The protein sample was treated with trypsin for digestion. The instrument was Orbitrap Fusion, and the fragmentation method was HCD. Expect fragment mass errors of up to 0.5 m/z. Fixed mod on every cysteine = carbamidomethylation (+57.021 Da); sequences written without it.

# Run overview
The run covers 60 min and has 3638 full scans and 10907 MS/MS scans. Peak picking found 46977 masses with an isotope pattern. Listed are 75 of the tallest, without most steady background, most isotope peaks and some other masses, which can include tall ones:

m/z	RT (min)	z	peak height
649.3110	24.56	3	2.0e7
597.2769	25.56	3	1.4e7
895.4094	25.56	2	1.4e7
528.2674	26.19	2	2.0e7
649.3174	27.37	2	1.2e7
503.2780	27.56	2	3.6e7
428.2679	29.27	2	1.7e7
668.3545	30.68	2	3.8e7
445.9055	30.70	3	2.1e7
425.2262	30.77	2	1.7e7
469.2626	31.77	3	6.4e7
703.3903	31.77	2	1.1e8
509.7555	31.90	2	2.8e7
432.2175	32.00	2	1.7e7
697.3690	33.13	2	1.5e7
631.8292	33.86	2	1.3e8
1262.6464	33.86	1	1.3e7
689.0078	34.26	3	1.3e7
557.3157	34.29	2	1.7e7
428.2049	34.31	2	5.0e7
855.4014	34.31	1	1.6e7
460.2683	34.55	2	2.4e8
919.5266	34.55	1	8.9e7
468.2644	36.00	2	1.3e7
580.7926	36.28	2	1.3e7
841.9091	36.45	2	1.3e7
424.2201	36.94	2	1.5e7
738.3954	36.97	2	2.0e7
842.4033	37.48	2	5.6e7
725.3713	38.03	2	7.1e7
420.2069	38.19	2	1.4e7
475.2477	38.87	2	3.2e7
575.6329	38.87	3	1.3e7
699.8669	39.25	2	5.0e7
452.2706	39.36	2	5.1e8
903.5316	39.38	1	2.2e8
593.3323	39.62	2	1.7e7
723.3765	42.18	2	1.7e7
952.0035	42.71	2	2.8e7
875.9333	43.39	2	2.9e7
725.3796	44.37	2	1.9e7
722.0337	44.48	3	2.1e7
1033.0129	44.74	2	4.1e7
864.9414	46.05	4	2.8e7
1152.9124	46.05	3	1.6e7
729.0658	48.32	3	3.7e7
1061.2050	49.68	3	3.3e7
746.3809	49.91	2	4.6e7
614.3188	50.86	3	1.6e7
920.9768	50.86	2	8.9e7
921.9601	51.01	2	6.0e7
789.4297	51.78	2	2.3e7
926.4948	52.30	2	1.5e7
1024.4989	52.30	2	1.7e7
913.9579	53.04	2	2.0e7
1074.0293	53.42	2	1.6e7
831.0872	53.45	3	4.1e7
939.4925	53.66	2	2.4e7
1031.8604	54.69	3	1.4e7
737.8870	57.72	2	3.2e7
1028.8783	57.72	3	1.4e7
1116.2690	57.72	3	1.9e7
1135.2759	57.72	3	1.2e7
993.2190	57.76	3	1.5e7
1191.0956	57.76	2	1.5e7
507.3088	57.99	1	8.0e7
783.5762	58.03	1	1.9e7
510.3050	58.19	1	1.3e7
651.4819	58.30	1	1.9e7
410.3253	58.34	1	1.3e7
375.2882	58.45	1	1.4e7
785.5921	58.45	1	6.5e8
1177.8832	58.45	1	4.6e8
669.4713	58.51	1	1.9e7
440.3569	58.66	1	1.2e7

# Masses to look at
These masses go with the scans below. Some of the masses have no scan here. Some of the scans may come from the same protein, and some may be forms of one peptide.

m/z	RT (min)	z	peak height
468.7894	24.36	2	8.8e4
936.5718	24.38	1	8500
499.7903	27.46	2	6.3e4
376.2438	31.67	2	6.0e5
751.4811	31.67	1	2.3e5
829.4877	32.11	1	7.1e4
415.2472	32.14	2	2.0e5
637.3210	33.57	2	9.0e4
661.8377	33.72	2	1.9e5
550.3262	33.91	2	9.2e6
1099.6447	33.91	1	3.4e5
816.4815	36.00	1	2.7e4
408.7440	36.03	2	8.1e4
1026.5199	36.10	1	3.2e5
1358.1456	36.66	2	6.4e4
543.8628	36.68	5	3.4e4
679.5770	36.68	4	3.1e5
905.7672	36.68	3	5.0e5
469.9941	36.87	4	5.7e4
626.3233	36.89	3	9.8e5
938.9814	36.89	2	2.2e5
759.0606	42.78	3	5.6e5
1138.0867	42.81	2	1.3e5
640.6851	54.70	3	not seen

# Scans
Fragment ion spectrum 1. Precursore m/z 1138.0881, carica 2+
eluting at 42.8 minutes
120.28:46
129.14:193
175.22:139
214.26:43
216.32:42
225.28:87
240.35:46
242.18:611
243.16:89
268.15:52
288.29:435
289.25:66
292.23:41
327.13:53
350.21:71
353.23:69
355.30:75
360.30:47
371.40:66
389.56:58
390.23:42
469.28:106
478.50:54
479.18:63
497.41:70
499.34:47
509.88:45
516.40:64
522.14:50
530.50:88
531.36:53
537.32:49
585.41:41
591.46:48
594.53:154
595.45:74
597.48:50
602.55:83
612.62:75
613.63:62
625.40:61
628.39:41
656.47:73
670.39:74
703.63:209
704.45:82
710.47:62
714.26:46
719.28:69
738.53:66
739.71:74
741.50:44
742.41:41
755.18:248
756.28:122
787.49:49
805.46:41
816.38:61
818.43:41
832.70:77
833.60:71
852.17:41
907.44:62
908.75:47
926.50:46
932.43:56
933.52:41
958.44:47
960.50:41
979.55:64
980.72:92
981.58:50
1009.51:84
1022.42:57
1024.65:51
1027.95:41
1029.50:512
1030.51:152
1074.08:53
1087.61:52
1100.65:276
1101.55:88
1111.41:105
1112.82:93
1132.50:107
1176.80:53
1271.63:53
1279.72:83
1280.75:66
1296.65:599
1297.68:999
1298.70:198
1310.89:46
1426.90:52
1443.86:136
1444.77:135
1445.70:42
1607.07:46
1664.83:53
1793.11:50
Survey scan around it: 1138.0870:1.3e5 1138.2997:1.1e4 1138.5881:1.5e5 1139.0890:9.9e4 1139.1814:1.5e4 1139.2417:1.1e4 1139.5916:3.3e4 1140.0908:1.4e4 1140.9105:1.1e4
Top candidate: IQLKEGYFPVAPNDTAQDIR, probability 0.99
Annotated peaks: 175.22 -> y1, 288.29 -> y2, 602.55 -> y5, 703.63 -> y6, 818.43 -> y7, 932.43 -> y8, 1029.50 -> y9, 1100.65 -> y10, 1296.65 -> y12, 1443.86 -> y13, 1607.07 -> y14, 1793.11 -> y16, 242.18 -> b2, 355.30 -> b3, 612.62 -> b5, 979.55 -> b8, 585.41 -> y5-NH3, 1279.72 -> y12-NH3, 1426.90 -> y13-NH3, 225.28 -> b2-NH3, 594.53 -> b5-H2O, 214.26 -> a2, 120.28 -> immonium F, 704.45 -> y6 isotope, 933.52 -> y8 isotope, 1030.51 -> y9 isotope, 1101.55 -> y10 isotope, 1280.75 -> y12-NH3 isotope, 1444.77 -> y13 isotope

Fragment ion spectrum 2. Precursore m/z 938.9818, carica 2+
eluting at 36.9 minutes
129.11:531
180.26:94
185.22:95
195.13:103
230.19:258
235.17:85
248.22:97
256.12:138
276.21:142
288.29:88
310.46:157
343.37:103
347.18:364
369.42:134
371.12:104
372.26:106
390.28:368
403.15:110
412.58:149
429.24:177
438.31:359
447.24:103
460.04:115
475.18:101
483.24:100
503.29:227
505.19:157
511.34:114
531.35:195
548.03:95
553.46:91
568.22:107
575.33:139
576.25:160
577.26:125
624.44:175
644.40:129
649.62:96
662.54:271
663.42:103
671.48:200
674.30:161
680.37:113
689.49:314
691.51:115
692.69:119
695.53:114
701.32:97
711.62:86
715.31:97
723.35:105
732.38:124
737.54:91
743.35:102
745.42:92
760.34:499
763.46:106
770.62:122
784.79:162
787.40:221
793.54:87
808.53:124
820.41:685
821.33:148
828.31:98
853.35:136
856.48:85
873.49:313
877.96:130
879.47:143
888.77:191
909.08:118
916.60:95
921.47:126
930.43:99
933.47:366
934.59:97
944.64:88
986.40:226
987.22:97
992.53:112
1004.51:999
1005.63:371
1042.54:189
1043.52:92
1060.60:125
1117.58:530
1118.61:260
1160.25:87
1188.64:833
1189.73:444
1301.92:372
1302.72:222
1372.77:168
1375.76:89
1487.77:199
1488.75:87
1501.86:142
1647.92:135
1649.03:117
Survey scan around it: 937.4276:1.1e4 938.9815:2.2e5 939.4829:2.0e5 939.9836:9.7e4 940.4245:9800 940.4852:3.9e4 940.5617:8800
Top candidate: TKCDALAIAIGTSHGAYK, probability 0.99
Annotated peaks: 438.31 -> y4, 575.33 -> y5, 763.46 -> y7, 820.41 -> y8, 933.47 -> y9, 1004.51 -> y10, 1117.58 -> y11, 1188.64 -> y12, 1301.92 -> y13, 1372.77 -> y14, 1487.77 -> y15, 1647.92 -> y16, 230.19 -> b2, 390.28 -> b3, 505.19 -> b4, 576.25 -> b5, 689.49 -> b6, 760.34 -> b7, 873.49 -> b8, 944.64 -> b9, 129.11 -> y1-H2O, 644.40 -> y6-H2O, 745.42 -> y7-H2O, 372.26 -> b3-H2O, 743.35 -> b7-NH3, 856.48 -> b8-NH3, 732.38 -> a7, 821.33 -> y8 isotope, 934.59 -> y9 isotope, 1005.63 -> y10 isotope, 1118.61 -> y11 isotope, 1189.73 -> y12 isotope, 1488.75 -> y15 isotope, 1649.03 -> y16 isotope

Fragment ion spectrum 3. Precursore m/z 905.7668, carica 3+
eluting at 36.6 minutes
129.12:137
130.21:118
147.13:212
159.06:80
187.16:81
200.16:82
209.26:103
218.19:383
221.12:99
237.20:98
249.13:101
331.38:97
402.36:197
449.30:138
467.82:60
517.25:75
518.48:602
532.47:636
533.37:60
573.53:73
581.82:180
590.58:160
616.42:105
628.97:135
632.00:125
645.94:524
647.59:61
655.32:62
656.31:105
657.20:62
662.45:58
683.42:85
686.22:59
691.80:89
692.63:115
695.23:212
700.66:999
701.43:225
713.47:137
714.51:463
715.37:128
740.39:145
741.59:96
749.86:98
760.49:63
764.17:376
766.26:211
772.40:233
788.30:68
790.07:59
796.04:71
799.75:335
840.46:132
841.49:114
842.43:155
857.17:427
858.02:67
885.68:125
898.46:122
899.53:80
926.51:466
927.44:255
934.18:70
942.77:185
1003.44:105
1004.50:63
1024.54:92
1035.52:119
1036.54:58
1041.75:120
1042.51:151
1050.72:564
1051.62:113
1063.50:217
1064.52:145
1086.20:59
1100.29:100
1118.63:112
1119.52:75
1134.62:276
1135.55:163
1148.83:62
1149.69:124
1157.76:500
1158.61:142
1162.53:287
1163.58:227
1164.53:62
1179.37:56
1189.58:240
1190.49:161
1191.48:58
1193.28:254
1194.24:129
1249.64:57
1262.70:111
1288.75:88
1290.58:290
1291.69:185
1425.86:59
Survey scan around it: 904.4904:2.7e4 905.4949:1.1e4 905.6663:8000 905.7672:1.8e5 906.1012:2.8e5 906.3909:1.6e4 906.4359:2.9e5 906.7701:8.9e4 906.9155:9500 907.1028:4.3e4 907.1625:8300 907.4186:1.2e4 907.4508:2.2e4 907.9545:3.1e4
Top candidate: RYEAYGWHVQHVADGNTDVDAIAK, probability 0.99
Annotated peaks: 147.13 -> y1, 218.19 -> y2, 331.38 -> y3, 402.36 -> y4, 517.25 -> y5, 616.42 -> y6, 1003.44 -> y10, 1118.63 -> y11, 1189.58 -> y12, 1288.75 -> y13, 1425.86 -> y14, 713.47 -> y14 2+, 449.30 -> b3, 683.42 -> b5, 740.39 -> b6, 926.51 -> b7, 1063.50 -> b8, 532.47 -> b8 2+, 1162.53 -> b9, 581.82 -> b9 2+, 1290.58 -> b10, 645.94 -> b10 2+, 714.51 -> b11 2+, 764.17 -> b12 2+, 885.68 -> b15 2+, 942.77 -> b16 2+, 628.97 -> b16 3+, 1050.72 -> b18 2+, 700.66 -> b18 3+, 1100.29 -> b19 2+, 1157.76 -> b20 2+, 1193.28 -> b21 2+, 1249.64 -> b22 2+, 200.16 -> y2-H2O, 655.32 -> a5, 898.46 -> a7, 1035.52 -> a8, 129.12 -> a1 or y1-H2O, 799.75 -> b13 2+ or y22 3+, 857.17 -> b14 2+ or b23 3+, 159.06 -> immonium W, 927.44 -> b7 isotope, 1004.50 -> y10 isotope, 1064.52 -> b8 isotope, 1119.52 -> y11 isotope, 1163.58 -> b9 isotope, 1190.49 -> y12 isotope, 1291.69 -> b10 isotope

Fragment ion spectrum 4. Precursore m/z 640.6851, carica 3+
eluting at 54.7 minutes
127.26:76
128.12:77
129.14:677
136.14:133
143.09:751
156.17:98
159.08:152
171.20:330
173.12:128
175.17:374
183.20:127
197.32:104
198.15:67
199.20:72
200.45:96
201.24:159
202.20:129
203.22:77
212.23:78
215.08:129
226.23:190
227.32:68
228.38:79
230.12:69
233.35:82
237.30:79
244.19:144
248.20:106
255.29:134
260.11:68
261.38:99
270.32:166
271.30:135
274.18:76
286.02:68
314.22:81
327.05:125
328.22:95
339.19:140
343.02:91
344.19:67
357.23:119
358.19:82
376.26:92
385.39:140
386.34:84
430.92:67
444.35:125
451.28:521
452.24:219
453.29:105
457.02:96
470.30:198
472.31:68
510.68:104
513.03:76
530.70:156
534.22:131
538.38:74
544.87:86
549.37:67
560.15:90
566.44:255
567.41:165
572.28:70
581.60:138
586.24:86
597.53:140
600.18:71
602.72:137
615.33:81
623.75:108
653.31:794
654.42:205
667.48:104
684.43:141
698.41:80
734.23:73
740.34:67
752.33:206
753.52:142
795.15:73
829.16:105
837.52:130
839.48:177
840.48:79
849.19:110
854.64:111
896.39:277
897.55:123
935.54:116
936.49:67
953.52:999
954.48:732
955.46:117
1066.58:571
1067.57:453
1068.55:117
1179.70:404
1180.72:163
Top candidate: GLVDLDKLLGGSVSDYIR, probability 0.99
Annotated peaks: 175.17 -> y1, 451.28 -> y3, 226.23 -> y3 2+, 566.44 -> y4, 653.31 -> y5, 752.33 -> y6, 839.48 -> y7, 896.39 -> y8, 953.52 -> y9, 1066.58 -> y10, 1179.70 -> y11, 171.20 -> b2, 385.39 -> b4, 854.64 -> b8, 549.37 -> y4-NH3, 837.52 -> b8-NH3, 143.09 -> a2, 357.23 -> a4, 470.30 -> a5, 270.32 -> b3 or y2-H2O, 136.14 -> immonium Y, 452.24 -> y3 isotope, 840.48 -> y7 isotope, 897.55 -> y8 isotope, 954.48 -> y9 isotope, 1067.57 -> y10 isotope, 1180.72 -> y11 isotope

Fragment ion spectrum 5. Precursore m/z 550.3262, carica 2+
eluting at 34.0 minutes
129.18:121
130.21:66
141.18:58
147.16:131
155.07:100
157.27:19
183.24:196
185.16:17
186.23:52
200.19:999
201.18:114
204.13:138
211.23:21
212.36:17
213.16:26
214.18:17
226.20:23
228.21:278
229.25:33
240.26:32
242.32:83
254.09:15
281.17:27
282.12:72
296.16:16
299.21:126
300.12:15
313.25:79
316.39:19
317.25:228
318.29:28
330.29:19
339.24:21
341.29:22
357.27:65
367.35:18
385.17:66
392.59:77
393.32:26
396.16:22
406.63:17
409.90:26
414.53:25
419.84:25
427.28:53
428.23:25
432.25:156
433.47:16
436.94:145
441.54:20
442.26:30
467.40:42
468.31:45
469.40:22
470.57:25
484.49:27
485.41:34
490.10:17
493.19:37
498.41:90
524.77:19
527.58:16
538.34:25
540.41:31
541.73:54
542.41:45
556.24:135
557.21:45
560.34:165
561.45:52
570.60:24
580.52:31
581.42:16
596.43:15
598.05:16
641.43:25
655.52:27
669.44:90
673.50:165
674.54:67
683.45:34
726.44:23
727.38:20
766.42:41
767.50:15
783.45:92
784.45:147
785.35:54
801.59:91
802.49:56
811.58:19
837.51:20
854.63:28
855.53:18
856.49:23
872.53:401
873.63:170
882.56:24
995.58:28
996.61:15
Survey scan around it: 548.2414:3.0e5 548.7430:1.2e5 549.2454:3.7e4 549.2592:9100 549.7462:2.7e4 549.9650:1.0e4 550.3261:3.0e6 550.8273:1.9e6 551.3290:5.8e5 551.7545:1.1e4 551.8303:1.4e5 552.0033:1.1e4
Top candidate: NLAQIKDLGK, probability 0.99
Annotated peaks: 147.16 -> y1, 204.13 -> y2, 317.25 -> y3, 432.25 -> y4, 560.34 -> y5, 673.50 -> y6, 801.59 -> y7, 872.53 -> y8, 436.94 -> y8 2+, 228.21 -> b2, 299.21 -> b3, 427.28 -> b4, 540.41 -> b5, 783.45 -> b7, 129.18 -> y1-H2O, 186.23 -> y2-H2O, 542.41 -> y5-H2O, 655.52 -> y6-H2O, 784.45 -> y7-NH3, 854.63 -> y8-H2O, 211.23 -> b2-NH3, 281.17 -> b3-H2O, 282.12 -> b3-NH3, 766.42 -> b7-NH3, 200.19 -> a2, 561.45 -> y5 isotope, 674.54 -> y6 isotope, 767.50 -> b7-NH3 isotope, 785.35 -> y7-NH3 isotope, 802.49 -> y7 isotope, 873.63 -> y8 isotope

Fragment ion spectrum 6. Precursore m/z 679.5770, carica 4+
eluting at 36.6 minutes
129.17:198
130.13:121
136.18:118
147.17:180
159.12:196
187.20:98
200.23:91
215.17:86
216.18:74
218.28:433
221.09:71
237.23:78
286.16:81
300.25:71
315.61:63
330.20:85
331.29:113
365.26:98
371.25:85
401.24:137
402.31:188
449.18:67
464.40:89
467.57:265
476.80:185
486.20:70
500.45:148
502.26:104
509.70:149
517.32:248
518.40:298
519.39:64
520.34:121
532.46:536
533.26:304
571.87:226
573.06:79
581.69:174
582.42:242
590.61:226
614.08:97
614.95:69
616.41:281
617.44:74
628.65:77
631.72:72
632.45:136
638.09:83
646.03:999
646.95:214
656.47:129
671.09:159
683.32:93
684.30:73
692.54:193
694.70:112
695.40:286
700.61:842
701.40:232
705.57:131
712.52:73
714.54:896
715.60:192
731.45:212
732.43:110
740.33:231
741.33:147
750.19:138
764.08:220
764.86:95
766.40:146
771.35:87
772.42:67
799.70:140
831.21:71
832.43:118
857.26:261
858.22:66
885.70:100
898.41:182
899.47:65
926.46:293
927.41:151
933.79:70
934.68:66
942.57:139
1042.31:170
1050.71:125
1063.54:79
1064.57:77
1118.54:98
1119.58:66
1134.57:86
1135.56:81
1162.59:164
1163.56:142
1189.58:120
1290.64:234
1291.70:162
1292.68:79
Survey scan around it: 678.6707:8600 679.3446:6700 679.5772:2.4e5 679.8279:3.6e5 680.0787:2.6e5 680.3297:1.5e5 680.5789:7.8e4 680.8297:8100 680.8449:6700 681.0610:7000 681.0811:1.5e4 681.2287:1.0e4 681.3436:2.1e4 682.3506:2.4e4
The same neutral mass as scan 3, in a different charge state and at about the same time. Recurring here: scan 3's y1, y2, y3, y4, y5, y6, y11 and y12.
Top candidate: RYEAYGWHVQHVADGNTDVDAIAK, probability 0.99
Annotated peaks: 147.17 -> y1, 218.28 -> y2, 331.29 -> y3, 402.31 -> y4, 517.32 -> y5, 616.41 -> y6, 731.45 -> y7, 832.43 -> y8, 1118.54 -> y11, 1189.58 -> y12, 449.18 -> b3, 520.34 -> b4, 683.32 -> b5, 740.33 -> b6, 926.46 -> b7, 1063.54 -> b8, 532.46 -> b8 2+, 1162.59 -> b9, 1290.64 -> b10, 646.03 -> b10 2+, 714.54 -> b11 2+, 764.08 -> b12 2+, 885.70 -> b15 2+, 942.57 -> b16 2+, 1050.71 -> b18 2+, 700.61 -> b18 3+, 898.41 -> a7, 129.17 -> a1 or y1-H2O, 502.26 -> b4-H2O or y10 2+, 799.70 -> b13 2+ or y22 3+, 857.26 -> b14 2+ or b23 3+, 136.18 -> immonium Y, 159.12 -> immonium W, 617.44 -> y6 isotope, 732.43 -> y7 isotope, 927.41 -> b7 isotope, 1119.58 -> y11 isotope, 1163.56 -> b9 isotope, 1291.70 -> b10 isotope

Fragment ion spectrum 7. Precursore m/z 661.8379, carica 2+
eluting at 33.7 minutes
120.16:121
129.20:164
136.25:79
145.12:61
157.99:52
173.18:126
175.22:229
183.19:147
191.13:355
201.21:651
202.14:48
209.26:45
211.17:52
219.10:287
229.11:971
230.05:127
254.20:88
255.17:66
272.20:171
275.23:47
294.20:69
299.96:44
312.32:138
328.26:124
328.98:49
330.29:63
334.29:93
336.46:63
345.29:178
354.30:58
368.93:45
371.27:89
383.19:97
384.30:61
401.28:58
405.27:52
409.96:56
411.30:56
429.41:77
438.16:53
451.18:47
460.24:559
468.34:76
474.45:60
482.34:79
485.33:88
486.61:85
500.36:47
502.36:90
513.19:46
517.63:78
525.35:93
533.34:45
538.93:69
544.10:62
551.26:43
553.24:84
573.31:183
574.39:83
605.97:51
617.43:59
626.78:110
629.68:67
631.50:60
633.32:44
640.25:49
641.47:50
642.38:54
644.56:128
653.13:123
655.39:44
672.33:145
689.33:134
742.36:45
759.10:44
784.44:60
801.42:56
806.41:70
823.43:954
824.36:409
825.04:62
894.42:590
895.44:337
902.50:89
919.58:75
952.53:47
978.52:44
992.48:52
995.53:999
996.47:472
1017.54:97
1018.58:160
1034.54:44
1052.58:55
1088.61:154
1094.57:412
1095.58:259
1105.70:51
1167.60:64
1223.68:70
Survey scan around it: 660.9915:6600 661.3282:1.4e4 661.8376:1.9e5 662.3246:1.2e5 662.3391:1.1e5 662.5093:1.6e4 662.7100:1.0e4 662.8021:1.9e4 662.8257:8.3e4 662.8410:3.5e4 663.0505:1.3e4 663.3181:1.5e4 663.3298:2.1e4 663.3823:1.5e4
Top candidate: VEVTAYSANNVR, probability 0.99
Annotated peaks: 175.22 -> y1, 502.36 -> y4, 573.31 -> y5, 823.43 -> y7, 894.42 -> y8, 995.53 -> y9, 1094.57 -> y10, 1223.68 -> y11, 229.11 -> b2, 328.26 -> b3, 500.36 -> b5, 371.27 -> y3-NH3, 485.33 -> y4-NH3, 642.38 -> y6-H2O, 806.41 -> y7-NH3, 978.52 -> y9-NH3, 211.17 -> b2-H2O, 411.30 -> b4-H2O, 482.34 -> b5-H2O, 201.21 -> a2, 401.28 -> a4, 653.13 -> p-H2O 2+, 574.39 -> y5 isotope, 824.36 -> y7 isotope, 895.44 -> y8 isotope, 996.47 -> y9 isotope, 1095.58 -> y10 isotope

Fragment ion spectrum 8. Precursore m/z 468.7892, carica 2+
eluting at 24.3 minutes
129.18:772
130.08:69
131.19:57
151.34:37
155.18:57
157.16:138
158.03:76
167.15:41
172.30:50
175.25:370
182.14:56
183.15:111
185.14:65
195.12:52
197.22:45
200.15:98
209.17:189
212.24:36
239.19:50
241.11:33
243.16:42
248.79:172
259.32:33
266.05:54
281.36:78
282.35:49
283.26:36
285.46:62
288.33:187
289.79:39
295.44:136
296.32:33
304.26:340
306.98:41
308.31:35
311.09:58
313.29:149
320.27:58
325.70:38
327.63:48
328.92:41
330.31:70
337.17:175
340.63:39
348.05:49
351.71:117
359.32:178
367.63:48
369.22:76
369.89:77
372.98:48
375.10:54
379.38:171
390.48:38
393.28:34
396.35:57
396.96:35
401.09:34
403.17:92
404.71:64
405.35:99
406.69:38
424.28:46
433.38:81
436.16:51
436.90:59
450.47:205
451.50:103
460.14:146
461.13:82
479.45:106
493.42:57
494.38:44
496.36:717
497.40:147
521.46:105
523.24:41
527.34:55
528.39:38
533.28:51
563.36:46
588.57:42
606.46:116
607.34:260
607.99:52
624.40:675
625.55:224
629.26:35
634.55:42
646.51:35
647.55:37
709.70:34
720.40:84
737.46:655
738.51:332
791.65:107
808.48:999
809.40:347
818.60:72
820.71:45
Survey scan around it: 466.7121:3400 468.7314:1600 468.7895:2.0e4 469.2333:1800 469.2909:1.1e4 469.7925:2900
Top candidate: KAIQHALR, probability 0.99
Annotated peaks: 175.25 -> y1, 288.33 -> y2, 359.32 -> y3, 496.36 -> y4, 248.79 -> y4 2+, 624.40 -> y5, 737.46 -> y6, 808.48 -> y7, 200.15 -> b2, 313.29 -> b3, 157.16 -> y1-H2O, 607.34 -> y5-NH3, 182.14 -> b2-H2O, 183.15 -> b2-NH3, 424.28 -> b4-NH3, 172.30 -> a2, 460.14 -> p-H2O 2+, 497.40 -> y4 isotope, 625.55 -> y5 isotope, 738.51 -> y6 isotope, 809.40 -> y7 isotope

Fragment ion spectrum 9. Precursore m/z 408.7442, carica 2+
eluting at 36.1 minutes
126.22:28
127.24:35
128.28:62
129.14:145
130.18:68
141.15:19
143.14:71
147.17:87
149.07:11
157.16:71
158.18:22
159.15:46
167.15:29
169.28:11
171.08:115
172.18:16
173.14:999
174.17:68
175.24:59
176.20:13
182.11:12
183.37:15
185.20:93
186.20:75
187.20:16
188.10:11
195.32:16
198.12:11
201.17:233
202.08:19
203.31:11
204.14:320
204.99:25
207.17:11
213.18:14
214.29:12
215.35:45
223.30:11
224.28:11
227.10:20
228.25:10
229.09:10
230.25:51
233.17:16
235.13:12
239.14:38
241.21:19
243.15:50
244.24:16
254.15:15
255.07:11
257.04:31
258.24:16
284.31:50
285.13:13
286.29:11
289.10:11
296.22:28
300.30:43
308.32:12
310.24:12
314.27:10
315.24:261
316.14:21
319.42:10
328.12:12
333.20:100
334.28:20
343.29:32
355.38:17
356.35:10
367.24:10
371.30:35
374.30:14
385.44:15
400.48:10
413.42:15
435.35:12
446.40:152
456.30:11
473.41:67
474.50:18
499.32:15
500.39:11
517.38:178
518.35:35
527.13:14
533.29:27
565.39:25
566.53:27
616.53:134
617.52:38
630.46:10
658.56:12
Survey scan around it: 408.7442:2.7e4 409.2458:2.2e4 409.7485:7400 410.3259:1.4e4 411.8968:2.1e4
Top candidate: SLVALEGK, probability 0.98
Annotated peaks: 147.17 -> y1, 204.14 -> y2, 333.20 -> y3, 446.40 -> y4, 517.38 -> y5, 616.53 -> y6, 201.17 -> b2, 300.30 -> b3, 371.30 -> b4, 129.14 -> y1-H2O, 315.24 -> y3-H2O, 173.14 -> a2, 343.29 -> a4, 518.35 -> y5 isotope, 617.52 -> y6 isotope

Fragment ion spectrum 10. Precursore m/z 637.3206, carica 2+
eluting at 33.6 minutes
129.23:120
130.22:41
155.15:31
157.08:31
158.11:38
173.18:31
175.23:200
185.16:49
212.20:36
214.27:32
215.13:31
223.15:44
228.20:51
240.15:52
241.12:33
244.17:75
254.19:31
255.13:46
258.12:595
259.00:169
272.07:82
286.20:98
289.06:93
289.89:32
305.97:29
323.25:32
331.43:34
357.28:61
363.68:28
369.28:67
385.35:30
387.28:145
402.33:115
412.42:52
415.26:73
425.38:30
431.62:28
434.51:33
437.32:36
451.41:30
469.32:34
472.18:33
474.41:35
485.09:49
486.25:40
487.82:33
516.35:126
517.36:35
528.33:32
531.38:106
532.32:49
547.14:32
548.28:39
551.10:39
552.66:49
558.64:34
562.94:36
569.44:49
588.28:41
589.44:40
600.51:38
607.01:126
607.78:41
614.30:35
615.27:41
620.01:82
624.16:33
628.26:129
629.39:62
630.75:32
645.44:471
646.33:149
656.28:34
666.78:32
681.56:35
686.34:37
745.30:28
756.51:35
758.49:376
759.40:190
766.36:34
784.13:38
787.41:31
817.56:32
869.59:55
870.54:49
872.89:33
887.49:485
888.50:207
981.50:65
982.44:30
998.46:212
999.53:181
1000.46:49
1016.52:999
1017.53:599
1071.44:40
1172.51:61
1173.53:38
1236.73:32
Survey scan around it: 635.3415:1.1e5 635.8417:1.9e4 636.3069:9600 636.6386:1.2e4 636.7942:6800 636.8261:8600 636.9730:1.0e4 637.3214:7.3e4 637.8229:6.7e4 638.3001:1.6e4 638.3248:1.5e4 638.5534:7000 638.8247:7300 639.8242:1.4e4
Top candidate: AWEEIGGKPMR, probability 0.99
Annotated peaks: 175.23 -> y1, 531.38 -> y4, 645.44 -> y6, 758.49 -> y7, 887.49 -> y8, 1016.52 -> y9, 258.12 -> b2, 387.28 -> b3, 516.35 -> b4, 686.34 -> b6, 158.11 -> y1-NH3, 289.06 -> y2-NH3, 385.35 -> y3-H2O, 869.59 -> y8-H2O, 998.46 -> y9-H2O, 240.15 -> b2-H2O, 369.28 -> b3-H2O, 517.36 -> b4 isotope, 532.32 -> y4 isotope, 646.33 -> y6 isotope, 759.40 -> y7 isotope, 888.50 -> y8 isotope, 1017.53 -> y9 isotope

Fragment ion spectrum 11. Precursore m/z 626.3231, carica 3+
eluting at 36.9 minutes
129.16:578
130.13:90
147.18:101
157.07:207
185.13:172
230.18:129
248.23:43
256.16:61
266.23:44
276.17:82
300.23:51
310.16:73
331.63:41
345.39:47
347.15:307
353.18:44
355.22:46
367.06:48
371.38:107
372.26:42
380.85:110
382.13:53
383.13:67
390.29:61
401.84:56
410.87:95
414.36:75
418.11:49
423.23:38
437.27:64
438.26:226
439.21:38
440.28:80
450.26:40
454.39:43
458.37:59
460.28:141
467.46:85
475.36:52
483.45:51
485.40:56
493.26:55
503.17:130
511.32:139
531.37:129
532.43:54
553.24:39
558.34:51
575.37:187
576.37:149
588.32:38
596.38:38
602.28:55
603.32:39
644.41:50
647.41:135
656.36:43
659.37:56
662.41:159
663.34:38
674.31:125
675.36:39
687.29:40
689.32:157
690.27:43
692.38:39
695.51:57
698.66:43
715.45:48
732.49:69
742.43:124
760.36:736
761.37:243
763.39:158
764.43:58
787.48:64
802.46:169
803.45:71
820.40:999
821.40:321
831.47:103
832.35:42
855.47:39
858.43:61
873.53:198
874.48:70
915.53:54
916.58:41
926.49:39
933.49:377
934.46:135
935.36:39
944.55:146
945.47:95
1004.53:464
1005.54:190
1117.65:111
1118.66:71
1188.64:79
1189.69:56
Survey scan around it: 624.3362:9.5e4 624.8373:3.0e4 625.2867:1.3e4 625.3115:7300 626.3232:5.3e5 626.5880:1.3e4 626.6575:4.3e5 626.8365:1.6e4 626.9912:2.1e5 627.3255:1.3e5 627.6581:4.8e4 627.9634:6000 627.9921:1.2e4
Same neutral mass as scan 2, at another charge and at about the same time. Recurring here: that scan's y4, y5, y7, y8, y9, y10, y11 and y12.
Top candidate: TKCDALAIAIGTSHGAYK, probability 0.99
Annotated peaks: 147.18 -> y1, 310.16 -> y2, 438.26 -> y4, 575.37 -> y5, 662.41 -> y6, 763.39 -> y7, 820.40 -> y8, 410.87 -> y8 2+, 933.49 -> y9, 467.46 -> y9 2+, 1004.53 -> y10, 503.17 -> y10 2+, 1117.65 -> y11, 1188.64 -> y12, 230.18 -> b2, 390.29 -> b3, 689.32 -> b6, 760.36 -> b7, 380.85 -> b7 2+, 873.53 -> b8, 437.27 -> b8 2+, 944.55 -> b9, 129.16 -> y1-H2O, 802.46 -> y8-H2O, 915.53 -> y9-H2O, 742.43 -> b7-H2O, 855.47 -> b8-H2O, 926.49 -> b9-H2O, 439.21 -> y4 isotope, 663.34 -> y6 isotope, 690.27 -> b6 isotope, 761.37 -> b7 isotope, 764.43 -> y7 isotope, 821.40 -> y8 isotope, 874.48 -> b8 isotope, 934.46 -> y9 isotope, 945.47 -> b9 isotope, 1005.54 -> y10 isotope, 1118.66 -> y11 isotope, 1189.69 -> y12 isotope

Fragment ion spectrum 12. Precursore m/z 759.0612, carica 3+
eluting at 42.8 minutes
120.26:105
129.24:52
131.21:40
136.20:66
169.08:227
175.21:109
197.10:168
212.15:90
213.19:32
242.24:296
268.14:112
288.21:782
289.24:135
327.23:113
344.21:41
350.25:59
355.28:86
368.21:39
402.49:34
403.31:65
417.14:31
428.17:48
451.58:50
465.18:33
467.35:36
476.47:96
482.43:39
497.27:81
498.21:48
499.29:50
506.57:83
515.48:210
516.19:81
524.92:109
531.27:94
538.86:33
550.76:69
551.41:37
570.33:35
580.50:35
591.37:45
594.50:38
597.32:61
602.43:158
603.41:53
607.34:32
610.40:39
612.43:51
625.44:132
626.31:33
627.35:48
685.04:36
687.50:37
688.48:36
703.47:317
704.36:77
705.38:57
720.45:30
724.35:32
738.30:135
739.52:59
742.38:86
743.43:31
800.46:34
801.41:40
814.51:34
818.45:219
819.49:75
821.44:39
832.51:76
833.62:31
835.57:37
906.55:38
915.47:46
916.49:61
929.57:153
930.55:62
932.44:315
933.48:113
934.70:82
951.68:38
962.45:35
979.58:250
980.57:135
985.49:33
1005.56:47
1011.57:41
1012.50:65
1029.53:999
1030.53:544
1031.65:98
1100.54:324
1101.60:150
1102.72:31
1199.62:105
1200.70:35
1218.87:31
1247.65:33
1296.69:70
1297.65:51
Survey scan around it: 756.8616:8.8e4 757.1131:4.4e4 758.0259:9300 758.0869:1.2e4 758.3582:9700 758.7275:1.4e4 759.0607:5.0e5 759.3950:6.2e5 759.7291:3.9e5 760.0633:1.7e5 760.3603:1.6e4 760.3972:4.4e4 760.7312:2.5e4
The same neutral mass as scan 1, at another charge and at about the same time. Shared peaks include scan 1's y2, y5, y6, y7, y8, y9, y10 and y12.
Top candidate: IQLKEGYFPVAPNDTAQDIR, probability 0.99
Annotated peaks: 175.21 -> y1, 288.21 -> y2, 403.31 -> y3, 531.27 -> y4, 602.43 -> y5, 703.47 -> y6, 818.45 -> y7, 932.44 -> y8, 1029.53 -> y9, 515.48 -> y9 2+, 1100.54 -> y10, 1199.62 -> y11, 1296.69 -> y12, 242.24 -> b2, 355.28 -> b3, 612.43 -> b5, 979.58 -> b8, 538.86 -> b9 2+, 800.46 -> y7-H2O, 801.41 -> y7-NH3, 915.47 -> y8-NH3, 1011.57 -> y9-H2O, 1012.50 -> y9-NH3, 594.50 -> b5-H2O, 814.51 -> b7-H2O, 327.23 -> a3, 120.26 -> immonium F, 136.20 -> immonium Y, 603.41 -> y5 isotope, 704.36 -> y6 isotope, 819.49 -> y7 isotope, 933.48 -> y8 isotope, 980.57 -> b8 isotope, 1030.53 -> y9 isotope, 1101.60 -> y10 isotope, 1200.70 -> y11 isotope, 1297.65 -> y12 isotope

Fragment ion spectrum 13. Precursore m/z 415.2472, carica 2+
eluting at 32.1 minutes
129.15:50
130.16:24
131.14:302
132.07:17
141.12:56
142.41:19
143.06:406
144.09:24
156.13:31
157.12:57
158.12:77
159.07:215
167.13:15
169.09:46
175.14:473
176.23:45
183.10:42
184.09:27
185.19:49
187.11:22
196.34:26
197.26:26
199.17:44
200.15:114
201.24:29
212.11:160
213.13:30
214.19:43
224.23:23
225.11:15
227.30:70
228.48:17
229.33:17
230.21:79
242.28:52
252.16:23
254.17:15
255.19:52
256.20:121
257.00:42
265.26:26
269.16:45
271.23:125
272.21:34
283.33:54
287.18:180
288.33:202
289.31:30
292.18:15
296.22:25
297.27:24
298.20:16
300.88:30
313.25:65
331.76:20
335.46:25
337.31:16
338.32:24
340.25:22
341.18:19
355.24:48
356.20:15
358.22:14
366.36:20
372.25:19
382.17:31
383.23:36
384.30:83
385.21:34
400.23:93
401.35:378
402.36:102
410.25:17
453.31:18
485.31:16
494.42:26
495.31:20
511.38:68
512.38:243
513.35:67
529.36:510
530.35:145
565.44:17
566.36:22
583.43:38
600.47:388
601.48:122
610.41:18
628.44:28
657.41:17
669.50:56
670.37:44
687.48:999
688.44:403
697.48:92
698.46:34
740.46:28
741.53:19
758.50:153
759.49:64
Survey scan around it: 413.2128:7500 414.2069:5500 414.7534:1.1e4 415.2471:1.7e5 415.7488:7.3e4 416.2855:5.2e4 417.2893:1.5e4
Top candidate: AASAQLLR, probability 0.99
Annotated peaks: 175.14 -> y1, 288.33 -> y2, 401.35 -> y3, 529.36 -> y4, 600.47 -> y5, 687.48 -> y6, 758.50 -> y7, 143.06 -> b2, 230.21 -> b3, 157.12 -> y1-H2O, 158.12 -> y1-NH3, 271.23 -> y2-NH3, 384.30 -> y3-NH3, 512.38 -> y4-NH3, 583.43 -> y5-NH3, 669.50 -> y6-H2O, 740.46 -> y7-H2O, 212.11 -> b3-H2O, 402.36 -> y3 isotope, 513.35 -> y4-NH3 isotope, 530.35 -> y4 isotope, 601.48 -> y5 isotope, 688.44 -> y6 isotope, 759.49 -> y7 isotope

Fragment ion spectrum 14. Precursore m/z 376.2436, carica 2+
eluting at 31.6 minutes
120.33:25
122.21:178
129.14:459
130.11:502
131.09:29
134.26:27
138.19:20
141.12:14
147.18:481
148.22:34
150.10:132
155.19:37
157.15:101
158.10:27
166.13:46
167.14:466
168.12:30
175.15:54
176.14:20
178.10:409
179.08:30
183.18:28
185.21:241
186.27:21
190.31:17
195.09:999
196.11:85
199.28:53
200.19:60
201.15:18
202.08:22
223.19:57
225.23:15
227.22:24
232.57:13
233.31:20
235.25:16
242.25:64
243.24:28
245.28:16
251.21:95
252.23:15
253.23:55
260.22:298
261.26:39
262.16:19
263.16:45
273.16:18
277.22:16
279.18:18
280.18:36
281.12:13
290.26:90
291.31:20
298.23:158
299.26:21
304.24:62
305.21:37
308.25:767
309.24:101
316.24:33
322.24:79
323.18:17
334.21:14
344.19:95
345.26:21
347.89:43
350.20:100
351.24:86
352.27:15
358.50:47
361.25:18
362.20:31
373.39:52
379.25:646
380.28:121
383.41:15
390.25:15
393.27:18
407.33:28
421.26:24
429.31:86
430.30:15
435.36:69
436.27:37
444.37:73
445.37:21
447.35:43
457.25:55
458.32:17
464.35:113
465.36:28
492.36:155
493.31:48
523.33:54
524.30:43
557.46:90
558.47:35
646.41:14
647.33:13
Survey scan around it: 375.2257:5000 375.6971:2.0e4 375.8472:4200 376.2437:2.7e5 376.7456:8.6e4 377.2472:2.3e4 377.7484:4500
Top candidate: GHLAILK, probability 0.99
Annotated peaks: 147.18 -> y1, 260.22 -> y2, 373.39 -> y3, 444.37 -> y4, 557.46 -> y5, 195.09 -> b2, 308.25 -> b3, 379.25 -> b4, 492.36 -> b5, 129.14 -> y1-H2O, 130.11 -> y1-NH3, 242.25 -> y2-H2O, 290.26 -> b3-H2O, 167.14 -> a2, 280.18 -> a3, 464.35 -> a5, 380.28 -> b4 isotope, 445.37 -> y4 isotope, 493.31 -> b5 isotope, 558.47 -> y5 isotope

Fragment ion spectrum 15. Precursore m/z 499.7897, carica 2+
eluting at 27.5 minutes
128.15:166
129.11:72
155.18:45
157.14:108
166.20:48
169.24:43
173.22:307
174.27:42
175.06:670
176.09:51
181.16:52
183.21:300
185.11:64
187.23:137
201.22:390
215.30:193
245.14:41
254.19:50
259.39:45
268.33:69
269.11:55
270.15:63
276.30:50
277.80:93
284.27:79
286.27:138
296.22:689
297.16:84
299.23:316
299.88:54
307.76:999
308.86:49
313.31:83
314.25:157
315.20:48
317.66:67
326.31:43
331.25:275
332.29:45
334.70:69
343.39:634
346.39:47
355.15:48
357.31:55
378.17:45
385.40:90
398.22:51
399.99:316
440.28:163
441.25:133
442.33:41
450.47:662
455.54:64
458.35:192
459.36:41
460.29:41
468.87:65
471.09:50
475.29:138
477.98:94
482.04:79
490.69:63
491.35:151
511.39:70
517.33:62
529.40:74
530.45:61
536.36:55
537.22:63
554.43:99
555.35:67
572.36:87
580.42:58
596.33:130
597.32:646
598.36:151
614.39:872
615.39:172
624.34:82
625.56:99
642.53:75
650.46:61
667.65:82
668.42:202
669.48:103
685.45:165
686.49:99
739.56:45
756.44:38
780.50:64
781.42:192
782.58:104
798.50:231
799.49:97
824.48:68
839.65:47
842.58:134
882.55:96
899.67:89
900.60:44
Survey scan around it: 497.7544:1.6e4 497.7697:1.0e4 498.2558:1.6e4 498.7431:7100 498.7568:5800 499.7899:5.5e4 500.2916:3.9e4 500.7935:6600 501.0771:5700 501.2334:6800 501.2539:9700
Top candidate: LSLAPDARR, probability 0.60; alternatively AELKPERR, probability 0.35
Annotated peaks under the best match: 175.06 -> y1, 331.25 -> y2, 517.33 -> y4, 614.39 -> y5, 307.76 -> y5 2+, 685.45 -> y6, 343.39 -> y6 2+, 798.50 -> y7, 399.99 -> y7 2+, 201.22 -> b2, 314.25 -> b3, 597.32 -> b6, 668.42 -> b7, 824.48 -> b8, 157.14 -> y1-H2O, 313.31 -> y2-H2O, 596.33 -> y5-H2O, 780.50 -> y7-H2O, 781.42 -> y7-NH3, 183.21 -> b2-H2O, 296.22 -> b3-H2O, 650.46 -> b7-H2O, 173.22 -> a2, 286.27 -> a3, 357.31 -> a4, 598.36 -> b6 isotope, 615.39 -> y5 isotope, 669.48 -> b7 isotope, 782.58 -> y7-NH3 isotope, 799.49 -> y7 isotope

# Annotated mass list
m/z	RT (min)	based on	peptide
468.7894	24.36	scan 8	KAIQHALR
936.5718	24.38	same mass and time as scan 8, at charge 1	KAIQHALR
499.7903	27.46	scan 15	LSLAPDARR (uncertain)
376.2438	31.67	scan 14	GHLAILK
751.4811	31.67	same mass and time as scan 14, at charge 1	GHLAILK
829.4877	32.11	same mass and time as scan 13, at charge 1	AASAQLLR
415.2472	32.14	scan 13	AASAQLLR
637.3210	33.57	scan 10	AWEEIGGKPMR
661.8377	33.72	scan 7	VEVTAYSANNVR
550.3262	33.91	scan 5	NLAQIKDLGK
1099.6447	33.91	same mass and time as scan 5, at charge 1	NLAQIKDLGK
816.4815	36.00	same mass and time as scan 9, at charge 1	SLVALEGK
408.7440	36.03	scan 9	SLVALEGK
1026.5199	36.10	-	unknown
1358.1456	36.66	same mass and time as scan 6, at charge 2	RYEAYGWHVQHVADGNTDVDAIAK
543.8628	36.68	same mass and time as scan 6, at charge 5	RYEAYGWHVQHVADGNTDVDAIAK
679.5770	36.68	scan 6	RYEAYGWHVQHVADGNTDVDAIAK
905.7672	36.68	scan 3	RYEAYGWHVQHVADGNTDVDAIAK
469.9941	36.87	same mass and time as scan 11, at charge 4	TKCDALAIAIGTSHGAYK
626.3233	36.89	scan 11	TKCDALAIAIGTSHGAYK
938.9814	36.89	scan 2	TKCDALAIAIGTSHGAYK
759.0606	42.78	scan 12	IQLKEGYFPVAPNDTAQDIR
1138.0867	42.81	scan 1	IQLKEGYFPVAPNDTAQDIR
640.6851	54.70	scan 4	GLVDLDKLLGGSVSDYIR